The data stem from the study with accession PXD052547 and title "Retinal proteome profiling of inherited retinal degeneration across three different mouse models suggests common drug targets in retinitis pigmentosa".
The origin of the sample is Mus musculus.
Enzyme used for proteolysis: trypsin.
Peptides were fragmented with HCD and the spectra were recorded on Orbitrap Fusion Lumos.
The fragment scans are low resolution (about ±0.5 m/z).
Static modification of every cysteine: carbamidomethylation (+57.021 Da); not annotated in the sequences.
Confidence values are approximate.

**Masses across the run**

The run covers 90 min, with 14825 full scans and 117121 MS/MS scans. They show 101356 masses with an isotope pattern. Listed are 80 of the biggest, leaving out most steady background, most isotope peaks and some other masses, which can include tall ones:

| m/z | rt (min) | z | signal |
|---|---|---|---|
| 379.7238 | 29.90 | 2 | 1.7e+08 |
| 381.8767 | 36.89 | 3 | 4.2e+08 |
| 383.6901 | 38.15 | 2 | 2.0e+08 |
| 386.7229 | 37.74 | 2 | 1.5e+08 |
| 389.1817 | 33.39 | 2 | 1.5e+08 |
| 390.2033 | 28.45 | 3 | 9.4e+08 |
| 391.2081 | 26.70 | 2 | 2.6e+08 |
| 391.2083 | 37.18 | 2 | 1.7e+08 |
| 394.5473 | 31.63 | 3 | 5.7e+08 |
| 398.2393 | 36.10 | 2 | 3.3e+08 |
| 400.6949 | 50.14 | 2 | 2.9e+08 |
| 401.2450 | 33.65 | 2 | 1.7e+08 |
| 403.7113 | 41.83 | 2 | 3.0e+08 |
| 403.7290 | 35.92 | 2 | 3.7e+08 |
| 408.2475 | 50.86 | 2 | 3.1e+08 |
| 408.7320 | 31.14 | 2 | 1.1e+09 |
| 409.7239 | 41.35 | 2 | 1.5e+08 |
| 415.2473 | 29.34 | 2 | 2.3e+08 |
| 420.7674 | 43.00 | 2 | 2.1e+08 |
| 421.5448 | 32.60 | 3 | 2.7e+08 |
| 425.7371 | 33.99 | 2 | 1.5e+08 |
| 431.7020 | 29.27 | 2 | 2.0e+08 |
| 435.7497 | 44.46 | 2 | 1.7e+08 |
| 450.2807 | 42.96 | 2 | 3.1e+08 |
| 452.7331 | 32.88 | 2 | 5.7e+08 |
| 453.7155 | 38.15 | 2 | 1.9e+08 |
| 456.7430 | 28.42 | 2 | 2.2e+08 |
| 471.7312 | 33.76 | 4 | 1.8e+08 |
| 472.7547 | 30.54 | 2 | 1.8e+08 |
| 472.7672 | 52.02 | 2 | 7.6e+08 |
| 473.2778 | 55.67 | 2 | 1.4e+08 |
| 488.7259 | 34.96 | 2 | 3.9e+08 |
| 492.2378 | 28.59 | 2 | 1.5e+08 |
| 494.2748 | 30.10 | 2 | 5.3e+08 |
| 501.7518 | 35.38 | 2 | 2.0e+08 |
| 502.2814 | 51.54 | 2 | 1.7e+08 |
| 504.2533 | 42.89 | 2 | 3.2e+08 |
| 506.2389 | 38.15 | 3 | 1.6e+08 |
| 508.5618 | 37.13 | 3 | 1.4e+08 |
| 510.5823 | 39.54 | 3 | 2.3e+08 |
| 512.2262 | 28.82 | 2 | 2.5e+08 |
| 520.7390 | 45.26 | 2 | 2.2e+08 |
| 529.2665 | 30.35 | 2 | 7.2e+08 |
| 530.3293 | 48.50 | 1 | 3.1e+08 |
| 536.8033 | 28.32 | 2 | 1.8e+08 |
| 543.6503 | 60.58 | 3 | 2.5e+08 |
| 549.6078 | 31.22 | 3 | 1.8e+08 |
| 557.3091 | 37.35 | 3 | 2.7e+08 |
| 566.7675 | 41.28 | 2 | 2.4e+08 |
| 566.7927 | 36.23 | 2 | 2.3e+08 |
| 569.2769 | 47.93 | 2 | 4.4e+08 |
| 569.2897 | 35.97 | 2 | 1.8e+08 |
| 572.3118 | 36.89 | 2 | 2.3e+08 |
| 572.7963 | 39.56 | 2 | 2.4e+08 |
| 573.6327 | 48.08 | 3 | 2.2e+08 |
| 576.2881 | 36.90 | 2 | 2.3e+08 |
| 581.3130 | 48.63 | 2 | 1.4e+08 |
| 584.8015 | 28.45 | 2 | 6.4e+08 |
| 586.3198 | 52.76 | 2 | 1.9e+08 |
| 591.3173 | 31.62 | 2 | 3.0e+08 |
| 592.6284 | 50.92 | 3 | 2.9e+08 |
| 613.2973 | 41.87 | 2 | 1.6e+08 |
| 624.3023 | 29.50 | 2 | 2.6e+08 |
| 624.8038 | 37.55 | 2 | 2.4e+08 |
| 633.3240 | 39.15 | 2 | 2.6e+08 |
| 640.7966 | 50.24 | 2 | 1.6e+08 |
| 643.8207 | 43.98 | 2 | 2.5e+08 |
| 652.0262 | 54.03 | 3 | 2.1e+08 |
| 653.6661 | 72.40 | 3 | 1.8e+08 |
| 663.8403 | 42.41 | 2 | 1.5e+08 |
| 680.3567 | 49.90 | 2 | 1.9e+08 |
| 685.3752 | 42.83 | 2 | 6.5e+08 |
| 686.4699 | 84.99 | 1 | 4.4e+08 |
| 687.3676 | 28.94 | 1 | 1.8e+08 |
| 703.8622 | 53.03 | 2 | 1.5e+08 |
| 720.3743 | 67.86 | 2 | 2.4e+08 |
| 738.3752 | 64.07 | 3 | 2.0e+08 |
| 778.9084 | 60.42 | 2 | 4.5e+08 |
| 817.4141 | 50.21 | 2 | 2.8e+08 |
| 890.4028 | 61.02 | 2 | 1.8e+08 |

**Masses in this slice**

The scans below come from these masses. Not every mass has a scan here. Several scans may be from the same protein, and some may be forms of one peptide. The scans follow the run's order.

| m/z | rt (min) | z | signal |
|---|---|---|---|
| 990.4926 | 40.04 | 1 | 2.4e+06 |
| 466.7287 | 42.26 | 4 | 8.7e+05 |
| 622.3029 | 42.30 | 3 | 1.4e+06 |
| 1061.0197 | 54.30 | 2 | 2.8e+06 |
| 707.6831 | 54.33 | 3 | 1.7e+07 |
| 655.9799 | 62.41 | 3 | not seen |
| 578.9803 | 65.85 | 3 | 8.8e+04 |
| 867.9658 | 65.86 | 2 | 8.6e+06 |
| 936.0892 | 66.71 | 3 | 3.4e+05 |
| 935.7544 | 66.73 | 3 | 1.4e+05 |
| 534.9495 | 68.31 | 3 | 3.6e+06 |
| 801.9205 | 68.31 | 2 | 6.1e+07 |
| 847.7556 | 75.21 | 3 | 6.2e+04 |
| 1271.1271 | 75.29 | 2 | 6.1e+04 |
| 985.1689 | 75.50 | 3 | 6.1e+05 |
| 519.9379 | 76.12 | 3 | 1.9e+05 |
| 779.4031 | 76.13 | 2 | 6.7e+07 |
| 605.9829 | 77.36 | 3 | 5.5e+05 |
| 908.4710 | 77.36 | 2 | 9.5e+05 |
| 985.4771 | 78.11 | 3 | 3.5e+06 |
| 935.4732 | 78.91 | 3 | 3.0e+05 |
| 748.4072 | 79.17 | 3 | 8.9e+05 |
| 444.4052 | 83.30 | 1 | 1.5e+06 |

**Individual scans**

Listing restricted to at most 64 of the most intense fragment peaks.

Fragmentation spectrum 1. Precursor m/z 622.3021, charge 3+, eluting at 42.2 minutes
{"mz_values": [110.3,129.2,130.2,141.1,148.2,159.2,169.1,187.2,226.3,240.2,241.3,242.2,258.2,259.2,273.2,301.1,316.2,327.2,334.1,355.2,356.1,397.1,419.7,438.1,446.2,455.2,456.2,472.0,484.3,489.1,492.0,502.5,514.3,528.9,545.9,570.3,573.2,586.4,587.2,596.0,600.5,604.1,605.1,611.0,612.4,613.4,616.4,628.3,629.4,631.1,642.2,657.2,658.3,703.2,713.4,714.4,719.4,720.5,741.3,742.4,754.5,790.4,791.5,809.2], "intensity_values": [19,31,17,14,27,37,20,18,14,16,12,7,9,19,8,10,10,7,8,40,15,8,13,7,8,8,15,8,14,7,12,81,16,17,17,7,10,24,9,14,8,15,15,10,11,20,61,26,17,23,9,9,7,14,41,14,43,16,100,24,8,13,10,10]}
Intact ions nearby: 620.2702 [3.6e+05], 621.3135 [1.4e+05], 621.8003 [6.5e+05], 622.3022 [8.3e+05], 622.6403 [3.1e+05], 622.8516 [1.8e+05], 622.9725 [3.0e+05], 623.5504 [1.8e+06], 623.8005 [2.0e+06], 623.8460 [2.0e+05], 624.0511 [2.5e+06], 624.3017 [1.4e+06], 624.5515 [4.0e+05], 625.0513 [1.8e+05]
Proposed peptides:
- QQTDMAVNWAGGLHHAK with an M+1 precursor	80%
- QQTDMAVN[Deamidated]WAGGLHHAK	10%
Source protein: Histone deacetylase 2 (Hdac2, P70288)
Fragment matches for the leading candidate:
- 129.2: y(1)-H2O or b(2)++
- 159.2: immonium W
- 355.2: y(3)
- 455.2: b(4)-H2O
- 456.2: b(4)-NH3
- 489.1: y(9)++
- 545.9: y(10)++
- 604.1: b(5)
- 616.4: precursor-H2O+++
- 631.1: y(12)++
- 657.2: b(6)-H2O
- 719.4: y(7)
- 720.5: y(7) isotope
- 790.4: y(8)

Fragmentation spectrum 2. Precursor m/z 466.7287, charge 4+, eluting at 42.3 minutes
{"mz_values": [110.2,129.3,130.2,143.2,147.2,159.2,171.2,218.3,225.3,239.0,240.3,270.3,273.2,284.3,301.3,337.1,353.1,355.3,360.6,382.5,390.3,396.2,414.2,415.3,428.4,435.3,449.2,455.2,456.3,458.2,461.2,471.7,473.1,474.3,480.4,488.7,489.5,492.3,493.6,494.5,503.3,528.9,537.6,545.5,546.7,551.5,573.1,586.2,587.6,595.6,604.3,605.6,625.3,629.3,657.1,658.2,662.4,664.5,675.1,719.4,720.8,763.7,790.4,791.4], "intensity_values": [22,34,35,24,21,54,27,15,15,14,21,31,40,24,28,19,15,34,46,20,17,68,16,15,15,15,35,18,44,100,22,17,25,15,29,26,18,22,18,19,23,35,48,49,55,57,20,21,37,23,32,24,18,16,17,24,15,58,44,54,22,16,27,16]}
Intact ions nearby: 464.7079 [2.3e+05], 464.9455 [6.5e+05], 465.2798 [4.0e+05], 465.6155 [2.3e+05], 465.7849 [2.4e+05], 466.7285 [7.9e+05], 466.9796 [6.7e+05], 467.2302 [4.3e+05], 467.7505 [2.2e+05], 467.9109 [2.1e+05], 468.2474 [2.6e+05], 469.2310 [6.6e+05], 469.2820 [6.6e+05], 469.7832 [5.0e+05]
Proposed peptides:
- QQTDMAVNWAGGLHHAK	99%
Source protein: Histone deacetylase 2 (Hdac2, P70288)
Fragment matches:
- 110.2: immonium H
- 147.2: y(1)
- 159.2: immonium W
- 218.3: y(2)
- 355.3: y(3)
- 396.2: y(8)++
- 488.7: y(9)++
- 492.3: y(4)
- 528.9: b(9)-H2O++
- 537.6: b(9)++
- 595.6: y(11)++
- 604.3: b(5)
- 662.4: y(6)
- 719.4: y(7)
- 790.4: y(8)
- 791.4: y(8) isotope

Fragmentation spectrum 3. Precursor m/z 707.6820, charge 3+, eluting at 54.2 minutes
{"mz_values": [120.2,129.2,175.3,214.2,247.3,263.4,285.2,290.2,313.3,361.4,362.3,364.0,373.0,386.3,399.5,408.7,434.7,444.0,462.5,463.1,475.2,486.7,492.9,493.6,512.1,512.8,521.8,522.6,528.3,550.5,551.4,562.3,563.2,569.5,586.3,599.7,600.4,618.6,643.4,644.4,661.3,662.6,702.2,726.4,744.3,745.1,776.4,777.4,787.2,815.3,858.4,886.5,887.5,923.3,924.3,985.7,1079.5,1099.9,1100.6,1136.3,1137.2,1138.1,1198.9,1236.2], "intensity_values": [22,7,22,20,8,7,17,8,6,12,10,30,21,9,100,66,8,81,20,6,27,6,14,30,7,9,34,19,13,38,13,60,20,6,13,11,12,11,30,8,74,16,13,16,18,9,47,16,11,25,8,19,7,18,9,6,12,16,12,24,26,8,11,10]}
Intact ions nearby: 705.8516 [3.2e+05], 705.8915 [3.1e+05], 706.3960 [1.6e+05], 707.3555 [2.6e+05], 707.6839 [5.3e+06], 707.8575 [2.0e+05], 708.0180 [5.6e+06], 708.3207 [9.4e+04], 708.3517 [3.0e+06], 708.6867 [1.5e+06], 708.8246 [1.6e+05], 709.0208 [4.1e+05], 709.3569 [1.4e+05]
Proposed peptides:
- RGTGGVDTAAVGGVFDVSNADR	99%
Source protein: Creatine kinase B-type (Ckb, Q04447)
Fragment matches:
- 120.2: immonium F
- 129.2: a(1)
- 214.2: b(2)
- 290.2: y(2)
- 408.7: b(9)++
- 444.0: b(10)++
- 462.5: y(8)++
- 475.2: y(4)
- 512.1: y(9)++
- 512.8: b(12)-H2O++
- 521.8: b(12)++
- 528.3: b(6)
- 550.5: b(13)++
- 562.3: y(5)
- 563.2: y(5) isotope
- 599.7: b(14)++
- 618.6: y(12)++
- 643.4: b(7)
- 644.4: b(7) isotope
- 661.3: y(6)
- 744.3: b(8)
- 745.1: b(8) isotope
- 776.4: y(7)
- 777.4: y(7) isotope
- 815.3: b(9)
- 858.4: a(10)
- 886.5: b(10)
- 887.5: b(10) isotope
- 923.3: y(8)
- 924.3: y(8) isotope
- 1079.5: y(10)

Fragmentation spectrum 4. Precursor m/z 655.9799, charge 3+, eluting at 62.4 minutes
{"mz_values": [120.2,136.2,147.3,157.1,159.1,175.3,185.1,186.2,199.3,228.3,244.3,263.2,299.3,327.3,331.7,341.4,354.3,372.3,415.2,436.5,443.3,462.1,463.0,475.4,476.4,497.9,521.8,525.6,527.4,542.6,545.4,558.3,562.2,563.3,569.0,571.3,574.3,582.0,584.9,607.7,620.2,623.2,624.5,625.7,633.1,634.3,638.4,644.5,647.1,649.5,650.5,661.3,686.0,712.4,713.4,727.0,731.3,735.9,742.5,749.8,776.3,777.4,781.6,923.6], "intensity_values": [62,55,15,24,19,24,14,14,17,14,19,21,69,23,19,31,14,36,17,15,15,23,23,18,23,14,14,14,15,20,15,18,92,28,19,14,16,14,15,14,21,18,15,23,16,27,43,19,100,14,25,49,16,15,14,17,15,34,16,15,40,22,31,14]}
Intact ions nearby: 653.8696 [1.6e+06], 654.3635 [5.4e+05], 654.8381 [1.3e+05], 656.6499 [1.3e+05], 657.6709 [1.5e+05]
Proposed peptides:
- GTGGVDTAAVGGVFDVSNADR with an M+1 precursor	75%
- other	25%
Source protein: Creatine kinase B-type (Ckb, Q04447), if the peptide is right
Fragment matches:
- 120.2: immonium F
- 157.1: y(1)-H2O
- 159.1: b(2)
- 372.3: b(5)
- 415.2: b(10)++
- 475.4: y(4)
- 521.8: b(13)++
- 562.2: y(5)
- 563.3: y(5) isotope
- 569.0: y(11)++
- 661.3: y(6)
- 776.3: y(7)
- 777.4: y(7) isotope
- 923.6: y(8)

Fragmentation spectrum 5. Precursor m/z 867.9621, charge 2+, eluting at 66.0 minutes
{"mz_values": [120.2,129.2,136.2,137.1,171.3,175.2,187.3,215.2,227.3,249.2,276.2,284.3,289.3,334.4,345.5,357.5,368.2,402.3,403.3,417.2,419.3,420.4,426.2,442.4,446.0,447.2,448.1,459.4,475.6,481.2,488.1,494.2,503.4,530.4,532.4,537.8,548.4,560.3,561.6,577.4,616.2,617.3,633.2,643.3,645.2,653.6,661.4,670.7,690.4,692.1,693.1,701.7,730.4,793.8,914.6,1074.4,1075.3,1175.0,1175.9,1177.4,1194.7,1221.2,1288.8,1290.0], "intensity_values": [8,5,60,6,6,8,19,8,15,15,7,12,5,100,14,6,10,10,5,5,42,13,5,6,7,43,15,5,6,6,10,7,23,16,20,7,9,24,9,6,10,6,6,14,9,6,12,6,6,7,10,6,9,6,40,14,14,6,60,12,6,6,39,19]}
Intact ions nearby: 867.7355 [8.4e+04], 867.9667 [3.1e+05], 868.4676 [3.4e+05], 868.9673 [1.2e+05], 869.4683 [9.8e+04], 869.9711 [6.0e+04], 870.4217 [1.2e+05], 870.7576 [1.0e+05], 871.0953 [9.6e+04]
Proposed peptides:
- LGYILTCPSNLGTGLR	99%
Source protein: Creatine kinase B-type (Ckb, Q04447) (or a close relative)
Fragment matches:
- 136.2: immonium Y
- 171.3: b(2)
- 175.2: y(1)
- 334.4: b(3)
- 345.5: y(3)
- 419.3: a(4)
- 447.2: b(4)
- 448.1: b(4) isotope
- 503.4: y(5)
- 532.4: a(5)
- 537.8: y(10)++
- 560.3: b(5)
- 616.2: y(6)
- 643.3: b(6)-H2O
- 645.2: y(12)++
- 661.4: b(6)
- 701.7: y(13)++
- 730.4: y(7)
- 914.6: y(9)
- 1074.4: y(10)
- 1175.9: y(11)
- 1288.8: y(12)

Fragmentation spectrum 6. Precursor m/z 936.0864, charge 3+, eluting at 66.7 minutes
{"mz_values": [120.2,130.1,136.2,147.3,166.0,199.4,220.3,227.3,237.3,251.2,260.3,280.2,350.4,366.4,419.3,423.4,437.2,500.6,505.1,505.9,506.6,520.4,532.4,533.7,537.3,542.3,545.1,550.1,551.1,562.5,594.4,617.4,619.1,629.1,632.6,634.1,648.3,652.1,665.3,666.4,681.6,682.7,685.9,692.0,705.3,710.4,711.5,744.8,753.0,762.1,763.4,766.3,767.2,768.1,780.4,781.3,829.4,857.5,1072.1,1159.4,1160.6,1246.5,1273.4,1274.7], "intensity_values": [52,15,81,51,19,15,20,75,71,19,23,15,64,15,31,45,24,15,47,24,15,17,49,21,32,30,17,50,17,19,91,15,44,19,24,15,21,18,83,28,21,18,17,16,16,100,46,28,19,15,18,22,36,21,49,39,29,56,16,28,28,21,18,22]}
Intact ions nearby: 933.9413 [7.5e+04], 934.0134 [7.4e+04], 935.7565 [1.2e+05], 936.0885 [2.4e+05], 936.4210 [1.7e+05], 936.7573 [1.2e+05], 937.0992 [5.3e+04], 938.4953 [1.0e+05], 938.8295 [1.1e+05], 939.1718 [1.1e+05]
Proposed peptides:
- VHLSICFPEYDGNNSYEDAGNYIK with an M+1 precursor	60%
- VHLSICFPEYDGN[Deamidated]NSYEDAGNYIK	20%
- VHLSICFPEYDGNN[Deamidated]SYEDAGNYIK	10%
Source protein: Guanine nucleotide-binding protein G(t) subunit alpha-2 (Gnat2, P50149)
Fragment matches for the leading candidate:
- 120.2: immonium F
- 130.1: y(1)-NH3
- 136.2: immonium Y
- 147.3: y(1)
- 237.3: b(2)
- 260.3: y(2)
- 350.4: b(3)
- 419.3: b(4)-H2O
- 423.4: y(3)
- 437.2: b(4)
- 520.4: y(4)-NH3
- 532.4: b(5)-H2O
- 537.3: y(4)
- 542.3: b(9)++
- 594.4: y(5)
- 648.3: y(6)-NH3
- 665.3: y(6)
- 666.4: y(6) isotope
- 681.6: b(11)++
- 710.4: b(6)
- 711.5: b(6) isotope
- 763.4: y(7)-NH3
- 767.2: b(13)++
- 780.4: y(7)
- 857.5: b(7)
- 1159.4: y(10)
- 1246.5: b(10)
- 1273.4: y(11) or b(22)++

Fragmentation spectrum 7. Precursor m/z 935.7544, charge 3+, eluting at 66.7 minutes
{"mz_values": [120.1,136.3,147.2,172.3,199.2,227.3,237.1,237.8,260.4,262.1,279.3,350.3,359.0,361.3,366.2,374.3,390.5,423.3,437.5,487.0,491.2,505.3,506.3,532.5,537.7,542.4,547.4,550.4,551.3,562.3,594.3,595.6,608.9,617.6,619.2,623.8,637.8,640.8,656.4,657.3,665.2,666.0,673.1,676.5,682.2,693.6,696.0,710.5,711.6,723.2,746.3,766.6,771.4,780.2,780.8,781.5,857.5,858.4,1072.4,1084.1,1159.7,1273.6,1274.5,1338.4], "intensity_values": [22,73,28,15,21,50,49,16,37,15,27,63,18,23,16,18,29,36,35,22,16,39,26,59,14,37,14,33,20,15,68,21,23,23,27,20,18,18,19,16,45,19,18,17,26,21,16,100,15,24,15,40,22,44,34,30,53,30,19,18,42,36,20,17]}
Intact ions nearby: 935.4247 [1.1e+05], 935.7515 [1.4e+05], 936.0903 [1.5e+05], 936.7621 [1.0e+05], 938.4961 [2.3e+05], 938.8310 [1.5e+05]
Proposed peptides:
- VHLSICFPEYDGNNSYEDAGNYIK	99%
Source protein: Guanine nucleotide-binding protein G(t) subunit alpha-2 (Gnat2, P50149)
Fragment matches:
- 120.1: immonium F
- 136.3: immonium Y
- 147.2: y(1)
- 237.1: b(2)
- 260.4: y(2)
- 350.3: b(3)
- 423.3: y(3)
- 437.5: b(4)
- 532.5: b(5)-H2O
- 542.4: b(9)++
- 550.4: b(5)
- 594.3: y(5)
- 623.8: b(10)++
- 665.2: y(6)
- 710.5: b(6)
- 711.6: b(6) isotope
- 723.2: y(13)++
- 780.8: y(14)++
- 857.5: b(7)
- 858.4: b(7) isotope
- 1072.4: y(9)
- 1159.7: y(10)
- 1273.6: y(11)
- 1274.5: y(11) isotope

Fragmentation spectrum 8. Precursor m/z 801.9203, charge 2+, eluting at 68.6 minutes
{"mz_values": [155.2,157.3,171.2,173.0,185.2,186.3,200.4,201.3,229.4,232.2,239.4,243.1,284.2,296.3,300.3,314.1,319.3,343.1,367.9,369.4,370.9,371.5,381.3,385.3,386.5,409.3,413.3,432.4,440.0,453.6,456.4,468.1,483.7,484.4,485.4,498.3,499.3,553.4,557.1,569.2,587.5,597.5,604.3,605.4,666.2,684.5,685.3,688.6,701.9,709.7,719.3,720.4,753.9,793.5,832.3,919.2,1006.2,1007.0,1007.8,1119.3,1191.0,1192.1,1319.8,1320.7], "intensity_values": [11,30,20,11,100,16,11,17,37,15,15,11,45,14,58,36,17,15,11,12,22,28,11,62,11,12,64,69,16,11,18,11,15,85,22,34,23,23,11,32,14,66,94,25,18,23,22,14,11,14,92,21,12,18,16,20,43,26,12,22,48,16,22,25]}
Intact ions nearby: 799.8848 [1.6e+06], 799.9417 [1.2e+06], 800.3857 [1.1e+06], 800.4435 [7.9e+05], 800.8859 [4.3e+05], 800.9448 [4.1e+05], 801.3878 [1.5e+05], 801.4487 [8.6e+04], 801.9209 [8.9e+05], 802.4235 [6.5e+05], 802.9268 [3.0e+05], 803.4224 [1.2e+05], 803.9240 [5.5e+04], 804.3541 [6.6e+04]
Proposed peptides:
- LAVEALSSLDGDLSGR	99%
Source protein: Creatine kinase B-type (Ckb, Q04447)
Fragment matches:
- 157.3: a(2) or y(1)-H2O
- 185.2: b(2)
- 232.2: y(2)
- 284.2: b(3)
- 319.3: y(3)
- 385.3: a(4)
- 413.3: b(4)
- 432.4: y(4)
- 456.4: a(5)
- 484.4: b(5)
- 485.4: b(5) isotope
- 597.5: b(6)
- 604.3: y(6)
- 605.4: y(6) isotope
- 684.5: b(7)
- 719.3: y(7)
- 720.4: y(7) isotope
- 1319.8: y(13)

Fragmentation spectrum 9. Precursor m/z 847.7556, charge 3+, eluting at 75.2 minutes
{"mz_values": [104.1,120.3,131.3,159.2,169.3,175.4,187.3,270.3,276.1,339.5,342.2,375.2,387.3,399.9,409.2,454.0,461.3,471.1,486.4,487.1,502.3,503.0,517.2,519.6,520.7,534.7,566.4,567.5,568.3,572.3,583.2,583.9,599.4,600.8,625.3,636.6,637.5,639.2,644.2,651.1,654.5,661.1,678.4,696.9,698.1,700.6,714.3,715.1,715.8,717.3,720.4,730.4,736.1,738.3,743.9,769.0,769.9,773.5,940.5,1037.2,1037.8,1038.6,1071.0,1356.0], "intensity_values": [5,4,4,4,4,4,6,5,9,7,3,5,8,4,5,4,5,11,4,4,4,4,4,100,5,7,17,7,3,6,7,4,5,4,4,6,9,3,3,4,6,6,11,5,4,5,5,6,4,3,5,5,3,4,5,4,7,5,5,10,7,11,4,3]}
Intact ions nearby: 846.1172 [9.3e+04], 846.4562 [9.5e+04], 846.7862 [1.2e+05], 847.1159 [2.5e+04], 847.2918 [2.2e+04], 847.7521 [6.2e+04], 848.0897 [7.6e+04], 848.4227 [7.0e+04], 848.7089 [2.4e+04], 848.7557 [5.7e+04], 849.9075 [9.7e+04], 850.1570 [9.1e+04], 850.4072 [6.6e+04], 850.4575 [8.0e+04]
Proposed peptides:
- QLNNLADSTEEGTMPPELVDVIR	90%
Source protein: Guanine nucleotide-binding protein G(t) subunit alpha-2 (Gnat2, P50149)
Fragment matches:
- 104.1: immonium M
- 175.4: y(1)
- 270.3: y(2)-H2O
- 387.3: y(3)
- 471.1: y(8)++
- 502.3: y(4)
- 519.6: y(9)++
- 566.4: b(5)-NH3
- 567.5: b(5)-NH3 isotope
- 654.5: b(6)
- 678.4: b(13)-H2O++
- 1037.8: y(9)

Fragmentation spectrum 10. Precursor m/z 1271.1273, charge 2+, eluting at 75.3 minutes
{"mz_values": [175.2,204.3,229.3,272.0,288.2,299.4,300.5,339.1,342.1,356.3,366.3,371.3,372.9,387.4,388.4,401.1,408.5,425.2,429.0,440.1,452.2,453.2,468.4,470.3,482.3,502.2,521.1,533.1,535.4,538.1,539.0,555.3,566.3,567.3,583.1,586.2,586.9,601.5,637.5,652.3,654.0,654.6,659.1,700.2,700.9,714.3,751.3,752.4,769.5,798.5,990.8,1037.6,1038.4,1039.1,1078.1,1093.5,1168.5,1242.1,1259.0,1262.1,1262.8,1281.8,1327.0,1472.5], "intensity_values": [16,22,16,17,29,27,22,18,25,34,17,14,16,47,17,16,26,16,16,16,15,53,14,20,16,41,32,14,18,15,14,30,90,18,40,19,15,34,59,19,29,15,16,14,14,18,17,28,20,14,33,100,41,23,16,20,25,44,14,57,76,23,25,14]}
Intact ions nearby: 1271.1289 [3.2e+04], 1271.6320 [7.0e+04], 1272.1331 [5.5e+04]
The same neutral mass as scan 9, in a different charge state and at about the same time. Recurring here: that scan's y(1), y(3), y(4) and y(9).
Proposed peptides:
- QLNNLADSTEEGTMPPELVDVIR	99%
Source protein: Guanine nucleotide-binding protein G(t) subunit alpha-2 (Gnat2, P50149)
Fragment matches:
- 175.2: y(1)
- 288.2: y(2)
- 339.1: b(3)-NH3
- 356.3: b(3)
- 387.4: y(3)
- 388.4: y(3) isotope
- 452.2: b(4)-H2O
- 453.2: b(4)-NH3
- 470.3: b(4)
- 502.2: y(4)
- 555.3: a(5)
- 566.3: b(5)-NH3
- 567.3: b(5)-NH3 isotope
- 583.1: b(5)
- 601.5: y(5)
- 714.3: y(6)
- 751.3: b(7)-H2O
- 752.4: b(7)-NH3
- 769.5: b(7)
- 1037.6: y(9)
- 1038.4: y(9) isotope
- 1093.5: y(20)++
- 1168.5: y(10)
- 1262.1: precursor-H2O++

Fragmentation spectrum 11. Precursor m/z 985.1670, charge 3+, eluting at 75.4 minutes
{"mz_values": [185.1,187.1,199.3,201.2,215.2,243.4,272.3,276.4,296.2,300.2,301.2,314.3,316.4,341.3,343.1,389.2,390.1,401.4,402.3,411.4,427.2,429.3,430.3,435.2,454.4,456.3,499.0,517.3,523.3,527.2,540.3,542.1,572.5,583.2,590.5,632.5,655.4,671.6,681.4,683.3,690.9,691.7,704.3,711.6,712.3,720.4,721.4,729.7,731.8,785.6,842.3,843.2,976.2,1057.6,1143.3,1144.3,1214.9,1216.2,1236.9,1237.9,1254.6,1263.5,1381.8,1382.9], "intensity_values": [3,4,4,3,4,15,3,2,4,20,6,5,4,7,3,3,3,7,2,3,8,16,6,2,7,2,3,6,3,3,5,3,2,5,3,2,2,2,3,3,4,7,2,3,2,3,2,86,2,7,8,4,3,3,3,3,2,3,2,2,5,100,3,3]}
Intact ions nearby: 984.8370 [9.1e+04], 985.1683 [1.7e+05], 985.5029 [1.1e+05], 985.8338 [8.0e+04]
Proposed peptides:
- ADLEPESFRPN[Deamidated]LSDPSELLLPDQIEK	50%
- ADLEPESFRPNLSDPSELLLPDQIEK with an M+1 precursor	35%
- other	15%
Source protein: Oxidation resistance protein 1 (Oxr1, Q4KMM3)
Fragment matches for the leading candidate:
- 187.1: b(2)
- 272.3: a(3)
- 276.4: y(2)
- 300.2: b(3)
- 389.2: y(3)
- 429.3: b(4)
- 430.3: b(4) isotope
- 517.3: y(4)
- 632.5: y(5)
- 655.4: b(6)
- 729.7: b(13)++ or y(6)
- 1214.9: y(21)++
- 1263.5: y(22)++
- 1381.8: y(12)

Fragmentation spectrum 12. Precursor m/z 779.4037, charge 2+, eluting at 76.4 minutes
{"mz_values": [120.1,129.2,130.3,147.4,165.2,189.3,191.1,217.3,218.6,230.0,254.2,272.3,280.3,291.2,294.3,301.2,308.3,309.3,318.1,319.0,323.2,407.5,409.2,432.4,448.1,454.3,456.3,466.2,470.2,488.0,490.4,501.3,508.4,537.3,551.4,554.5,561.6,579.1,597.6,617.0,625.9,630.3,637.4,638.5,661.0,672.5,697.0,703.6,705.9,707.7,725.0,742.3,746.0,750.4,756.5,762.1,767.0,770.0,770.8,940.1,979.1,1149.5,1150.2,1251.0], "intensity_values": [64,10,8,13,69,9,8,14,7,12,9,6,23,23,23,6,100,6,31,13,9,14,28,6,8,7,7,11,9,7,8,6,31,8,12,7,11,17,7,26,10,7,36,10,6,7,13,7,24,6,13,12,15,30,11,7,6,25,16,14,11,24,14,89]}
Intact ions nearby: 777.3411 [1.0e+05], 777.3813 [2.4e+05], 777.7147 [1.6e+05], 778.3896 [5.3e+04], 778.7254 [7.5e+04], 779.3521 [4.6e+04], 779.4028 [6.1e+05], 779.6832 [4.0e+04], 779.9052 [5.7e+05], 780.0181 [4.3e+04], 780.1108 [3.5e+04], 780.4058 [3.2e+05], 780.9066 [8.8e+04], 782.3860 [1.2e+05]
Proposed peptides:
- FCTGLTQIETLFK	99%
Source protein: Creatine kinase B-type (Ckb, Q04447)
Fragment matches:
- 129.2: y(1)-H2O
- 147.4: y(1)
- 280.3: a(2)
- 294.3: y(2)
- 308.3: b(2)
- 407.5: y(3)
- 409.2: b(3)
- 448.1: b(4)-H2O
- 466.2: b(4)
- 490.4: y(4)-H2O or y(8)++
- 508.4: y(4)
- 551.4: a(5)
- 625.9: y(11)++
- 637.4: y(5)
- 638.5: y(5) isotope
- 705.9: y(12)++
- 750.4: y(6)
- 1149.5: y(10)
- 1251.0: y(11)

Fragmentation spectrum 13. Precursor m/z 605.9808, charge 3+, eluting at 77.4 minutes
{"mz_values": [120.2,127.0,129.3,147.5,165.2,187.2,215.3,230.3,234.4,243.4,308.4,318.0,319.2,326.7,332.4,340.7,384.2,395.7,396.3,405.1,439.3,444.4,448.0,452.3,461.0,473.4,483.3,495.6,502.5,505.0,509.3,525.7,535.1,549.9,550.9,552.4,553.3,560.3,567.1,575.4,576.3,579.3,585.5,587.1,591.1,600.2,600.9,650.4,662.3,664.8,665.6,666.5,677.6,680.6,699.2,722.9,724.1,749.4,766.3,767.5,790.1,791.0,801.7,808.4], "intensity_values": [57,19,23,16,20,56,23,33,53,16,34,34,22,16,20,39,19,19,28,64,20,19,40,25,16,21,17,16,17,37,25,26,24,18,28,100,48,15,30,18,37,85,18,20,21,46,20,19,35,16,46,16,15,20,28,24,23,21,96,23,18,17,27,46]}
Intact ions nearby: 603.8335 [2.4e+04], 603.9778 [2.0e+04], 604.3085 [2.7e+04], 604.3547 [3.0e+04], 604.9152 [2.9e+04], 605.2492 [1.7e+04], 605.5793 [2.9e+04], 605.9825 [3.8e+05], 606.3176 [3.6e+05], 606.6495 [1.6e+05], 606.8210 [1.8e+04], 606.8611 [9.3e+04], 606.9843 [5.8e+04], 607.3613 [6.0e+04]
Compared with scan 12, the neutral mass is about 258.13 Da heavier. The peaks in common include that scan's b(2). Moved by the same mass: that scan's y(2) to 552.4 (y(4) here), y(3) to 665.6 (y(5) here), y(4) to 766.3 (y(6) here).
Proposed peptides:
- FCTGLTQIETLFK[Carbamyl]SK	90%
Source protein: Creatine kinase B-type (Ckb, Q04447)
Fragment matches:
- 120.2: immonium F
- 234.4: y(2)
- 308.4: b(2)
- 405.1: b(7)++ or y(3)
- 505.0: y(8)++
- 552.4: y(4)
- 553.3: y(4) isotope
- 576.3: b(10)++
- 579.3: b(5)
- 600.2: precursor-H2O+++
- 665.6: y(5)
- 666.5: y(5) isotope
- 680.6: b(6)
- 749.4: y(6)-NH3
- 766.3: y(6)
- 767.5: y(6) isotope
- 808.4: b(7)

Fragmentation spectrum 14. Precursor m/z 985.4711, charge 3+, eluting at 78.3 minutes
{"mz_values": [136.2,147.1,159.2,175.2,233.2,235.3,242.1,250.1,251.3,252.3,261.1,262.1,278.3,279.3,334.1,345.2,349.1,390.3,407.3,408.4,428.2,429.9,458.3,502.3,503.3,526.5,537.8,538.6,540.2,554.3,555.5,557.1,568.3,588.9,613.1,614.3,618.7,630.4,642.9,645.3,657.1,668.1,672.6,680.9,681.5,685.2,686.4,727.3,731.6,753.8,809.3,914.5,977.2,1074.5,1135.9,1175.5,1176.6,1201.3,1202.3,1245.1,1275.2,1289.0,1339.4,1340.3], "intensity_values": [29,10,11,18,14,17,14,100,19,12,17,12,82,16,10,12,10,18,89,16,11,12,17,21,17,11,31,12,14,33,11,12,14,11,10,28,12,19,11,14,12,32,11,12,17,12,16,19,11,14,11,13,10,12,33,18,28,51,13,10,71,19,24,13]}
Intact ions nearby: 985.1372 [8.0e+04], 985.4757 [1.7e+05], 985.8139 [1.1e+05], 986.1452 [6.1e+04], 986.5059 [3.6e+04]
Against scan 5, this peptide measures about 1219.48 Da heavier. Shared peaks include scan 5's y(1), y(3), y(9), y(10), y(10)++, y(11) and y(12)++.
Proposed peptides:
- NYEFMWN[Deamidated]PHLGYILTCPSNLGTGLR	75%
- other	25%
Source protein: Creatine kinase B-type (Ckb, Q04447), if the peptide is right
Fragment matches:
- 136.2: immonium Y
- 159.2: immonium W
- 175.2: y(1)
- 250.1: a(2)
- 261.1: b(2)-NH3
- 278.3: b(2)
- 345.2: y(3)
- 407.3: b(3)
- 408.4: b(3) isotope
- 428.2: y(4)-H2O
- 537.8: y(10)++
- 554.3: b(4)
- 645.3: y(12)++
- 685.2: b(5)
- 914.5: y(9)
- 1074.5: y(10)
- 1135.9: y(20)++
- 1175.5: y(11)
- 1201.3: y(21)++
- 1339.4: y(23)++

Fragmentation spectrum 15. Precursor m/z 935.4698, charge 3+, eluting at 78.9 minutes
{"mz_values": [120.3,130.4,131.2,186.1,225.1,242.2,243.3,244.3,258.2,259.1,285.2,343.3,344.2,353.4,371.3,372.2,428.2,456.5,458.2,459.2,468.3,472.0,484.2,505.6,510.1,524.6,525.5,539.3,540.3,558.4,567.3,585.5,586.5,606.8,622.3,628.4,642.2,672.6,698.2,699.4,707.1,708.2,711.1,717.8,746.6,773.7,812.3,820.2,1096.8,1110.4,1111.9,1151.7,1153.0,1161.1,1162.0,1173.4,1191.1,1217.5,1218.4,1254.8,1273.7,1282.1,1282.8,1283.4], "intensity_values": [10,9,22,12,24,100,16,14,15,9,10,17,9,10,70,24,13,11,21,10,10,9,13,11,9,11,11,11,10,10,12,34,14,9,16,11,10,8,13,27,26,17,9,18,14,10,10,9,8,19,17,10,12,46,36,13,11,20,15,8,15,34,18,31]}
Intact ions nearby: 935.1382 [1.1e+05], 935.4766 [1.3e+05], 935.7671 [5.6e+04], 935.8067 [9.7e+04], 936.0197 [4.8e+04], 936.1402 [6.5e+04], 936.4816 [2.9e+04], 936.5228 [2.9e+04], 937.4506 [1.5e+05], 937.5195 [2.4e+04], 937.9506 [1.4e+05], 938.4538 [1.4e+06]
Proposed peptides:
- LQELTGSEGQVFMEN[Deamidated]VTQLLQSSHK	35%
- LQELTGSEGQ[Deamidated]VFMENVTQLLQSSHK	25%
- LQELTGSEGQVFMENVTQ[Deamidated]LLQSSHK	15%
- other	25%
Source protein: Anamorsin (Ciapin1, Q8WTY4), if the peptide is right
Fragment matches for the leading candidate:
- 120.3: immonium F
- 186.1: y(3)++ or b(3)++
- 225.1: b(2)-NH3
- 242.2: b(2)
- 343.3: a(3)
- 371.3: y(3) or b(3)
- 458.2: y(4)
- 484.2: b(4)
- 585.5: b(5)
- 628.4: y(11)++
- 699.4: y(6)
- 711.1: b(13)++
- 1110.4: b(20)++ or y(20)++
- 1161.1: y(21)++
- 1282.1: y(23)++

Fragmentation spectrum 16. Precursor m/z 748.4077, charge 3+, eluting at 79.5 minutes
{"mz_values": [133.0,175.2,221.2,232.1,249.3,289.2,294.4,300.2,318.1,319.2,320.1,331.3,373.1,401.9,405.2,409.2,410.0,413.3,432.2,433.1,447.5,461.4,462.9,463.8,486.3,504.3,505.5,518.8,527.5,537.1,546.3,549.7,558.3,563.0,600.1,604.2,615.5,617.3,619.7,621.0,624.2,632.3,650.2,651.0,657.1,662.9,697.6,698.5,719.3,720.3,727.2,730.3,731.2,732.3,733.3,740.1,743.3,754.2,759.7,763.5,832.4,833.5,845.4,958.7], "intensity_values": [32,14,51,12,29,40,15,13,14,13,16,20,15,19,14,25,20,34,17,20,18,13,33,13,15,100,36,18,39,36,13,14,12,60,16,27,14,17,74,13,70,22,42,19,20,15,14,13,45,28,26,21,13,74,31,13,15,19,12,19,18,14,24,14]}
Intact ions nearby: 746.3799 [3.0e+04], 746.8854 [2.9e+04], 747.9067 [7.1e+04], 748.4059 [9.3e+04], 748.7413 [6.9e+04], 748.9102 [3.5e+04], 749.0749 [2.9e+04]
Against scan 8, this peptide measures about 640.38 Da heavier. Shared peaks include scan 8's y(2), y(4), y(6) and y(7).
Proposed peptides:
- RAIEK[Carbamyl]LAVEALSSLDGDLSGR	60%
- other	40%
Source protein: Creatine kinase B-type (Ckb, Q04447), if the peptide is right
Fragment matches:
- 175.2: y(1)
- 232.1: y(2)
- 413.3: b(7)++ or b(11)+++
- 432.2: y(4)
- 462.9: b(8)++
- 527.5: b(9)++
- 563.0: b(10)++
- 604.2: y(6)
- 619.7: b(11)++
- 662.9: b(12)++
- 697.6: b(13)-H2O++
- 719.3: y(7)
- 832.4: y(8)

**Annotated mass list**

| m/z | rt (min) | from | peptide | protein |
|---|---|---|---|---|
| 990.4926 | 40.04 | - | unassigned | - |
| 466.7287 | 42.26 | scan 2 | QQTDMAVNWAGGLHHAK | Hdac2 |
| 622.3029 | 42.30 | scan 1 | QQTDMAVNWAGGLHHAK with an M+1 precursor (uncertain) | Hdac2 |
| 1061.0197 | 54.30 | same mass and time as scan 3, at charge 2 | RGTGGVDTAAVGGVFDVSNADR | Ckb |
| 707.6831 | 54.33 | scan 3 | RGTGGVDTAAVGGVFDVSNADR | Ckb |
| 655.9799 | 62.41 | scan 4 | GTGGVDTAAVGGVFDVSNADR with an M+1 precursor (uncertain) | Ckb, if the peptide is right |
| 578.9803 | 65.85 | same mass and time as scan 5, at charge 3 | LGYILTCPSNLGTGLR | Ckb (or a close relative) |
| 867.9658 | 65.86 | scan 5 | LGYILTCPSNLGTGLR | Ckb (or a close relative) |
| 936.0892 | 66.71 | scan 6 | VHLSICFPEYDGNNSYEDAGNYIK with an M+1 precursor (modification uncertain) | Gnat2 |
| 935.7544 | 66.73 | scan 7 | VHLSICFPEYDGNNSYEDAGNYIK | Gnat2 |
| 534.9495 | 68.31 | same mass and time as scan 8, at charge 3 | LAVEALSSLDGDLSGR | Ckb |
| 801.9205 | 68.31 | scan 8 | LAVEALSSLDGDLSGR | Ckb |
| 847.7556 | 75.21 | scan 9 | QLNNLADSTEEGTMPPELVDVIR | Gnat2 |
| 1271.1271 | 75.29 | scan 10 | QLNNLADSTEEGTMPPELVDVIR | Gnat2 |
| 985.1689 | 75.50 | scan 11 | ADLEPESFRPN[Deamidated]LSDPSELLLPDQIEK (modification uncertain) | Oxr1 |
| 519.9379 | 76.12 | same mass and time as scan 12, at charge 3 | FCTGLTQIETLFK | Ckb |
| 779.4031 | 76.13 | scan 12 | FCTGLTQIETLFK | Ckb |
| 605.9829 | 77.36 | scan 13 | FCTGLTQIETLFK[Carbamyl]SK | Ckb |
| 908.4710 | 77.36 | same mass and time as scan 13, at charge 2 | FCTGLTQIETLFK[Carbamyl]SK | Ckb |
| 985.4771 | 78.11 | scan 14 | NYEFMWN[Deamidated]PHLGYILTCPSNLGTGLR (uncertain) | Ckb, if the peptide is right |
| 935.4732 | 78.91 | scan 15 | LQELTGSEGQVFMEN[Deamidated]VTQLLQSSHK (only a guess) | Ciapin1, if the peptide is right |
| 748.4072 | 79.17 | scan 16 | RAIEK[Carbamyl]LAVEALSSLDGDLSGR (uncertain) | Ckb, if the peptide is right |
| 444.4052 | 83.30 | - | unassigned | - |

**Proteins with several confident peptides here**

- Scans 3, 5, 8, 12 and 13: 5 peptides of Creatine kinase B-type (Ckb, Q04447). These scans cover residues 157-172, 253-267, 277-292 and 320-341 of its 381 residues. 1 of the peptides could also come from a close relative. Scans 4, 14 and 16 may belong here too.
- Scans 6, 7, 9 and 10: 2 peptides of Guanine nucleotide-binding protein G(t) subunit alpha-2 (Gnat2, P50149). These scans cover residues 106-128 and 281-304 of its 354 residues.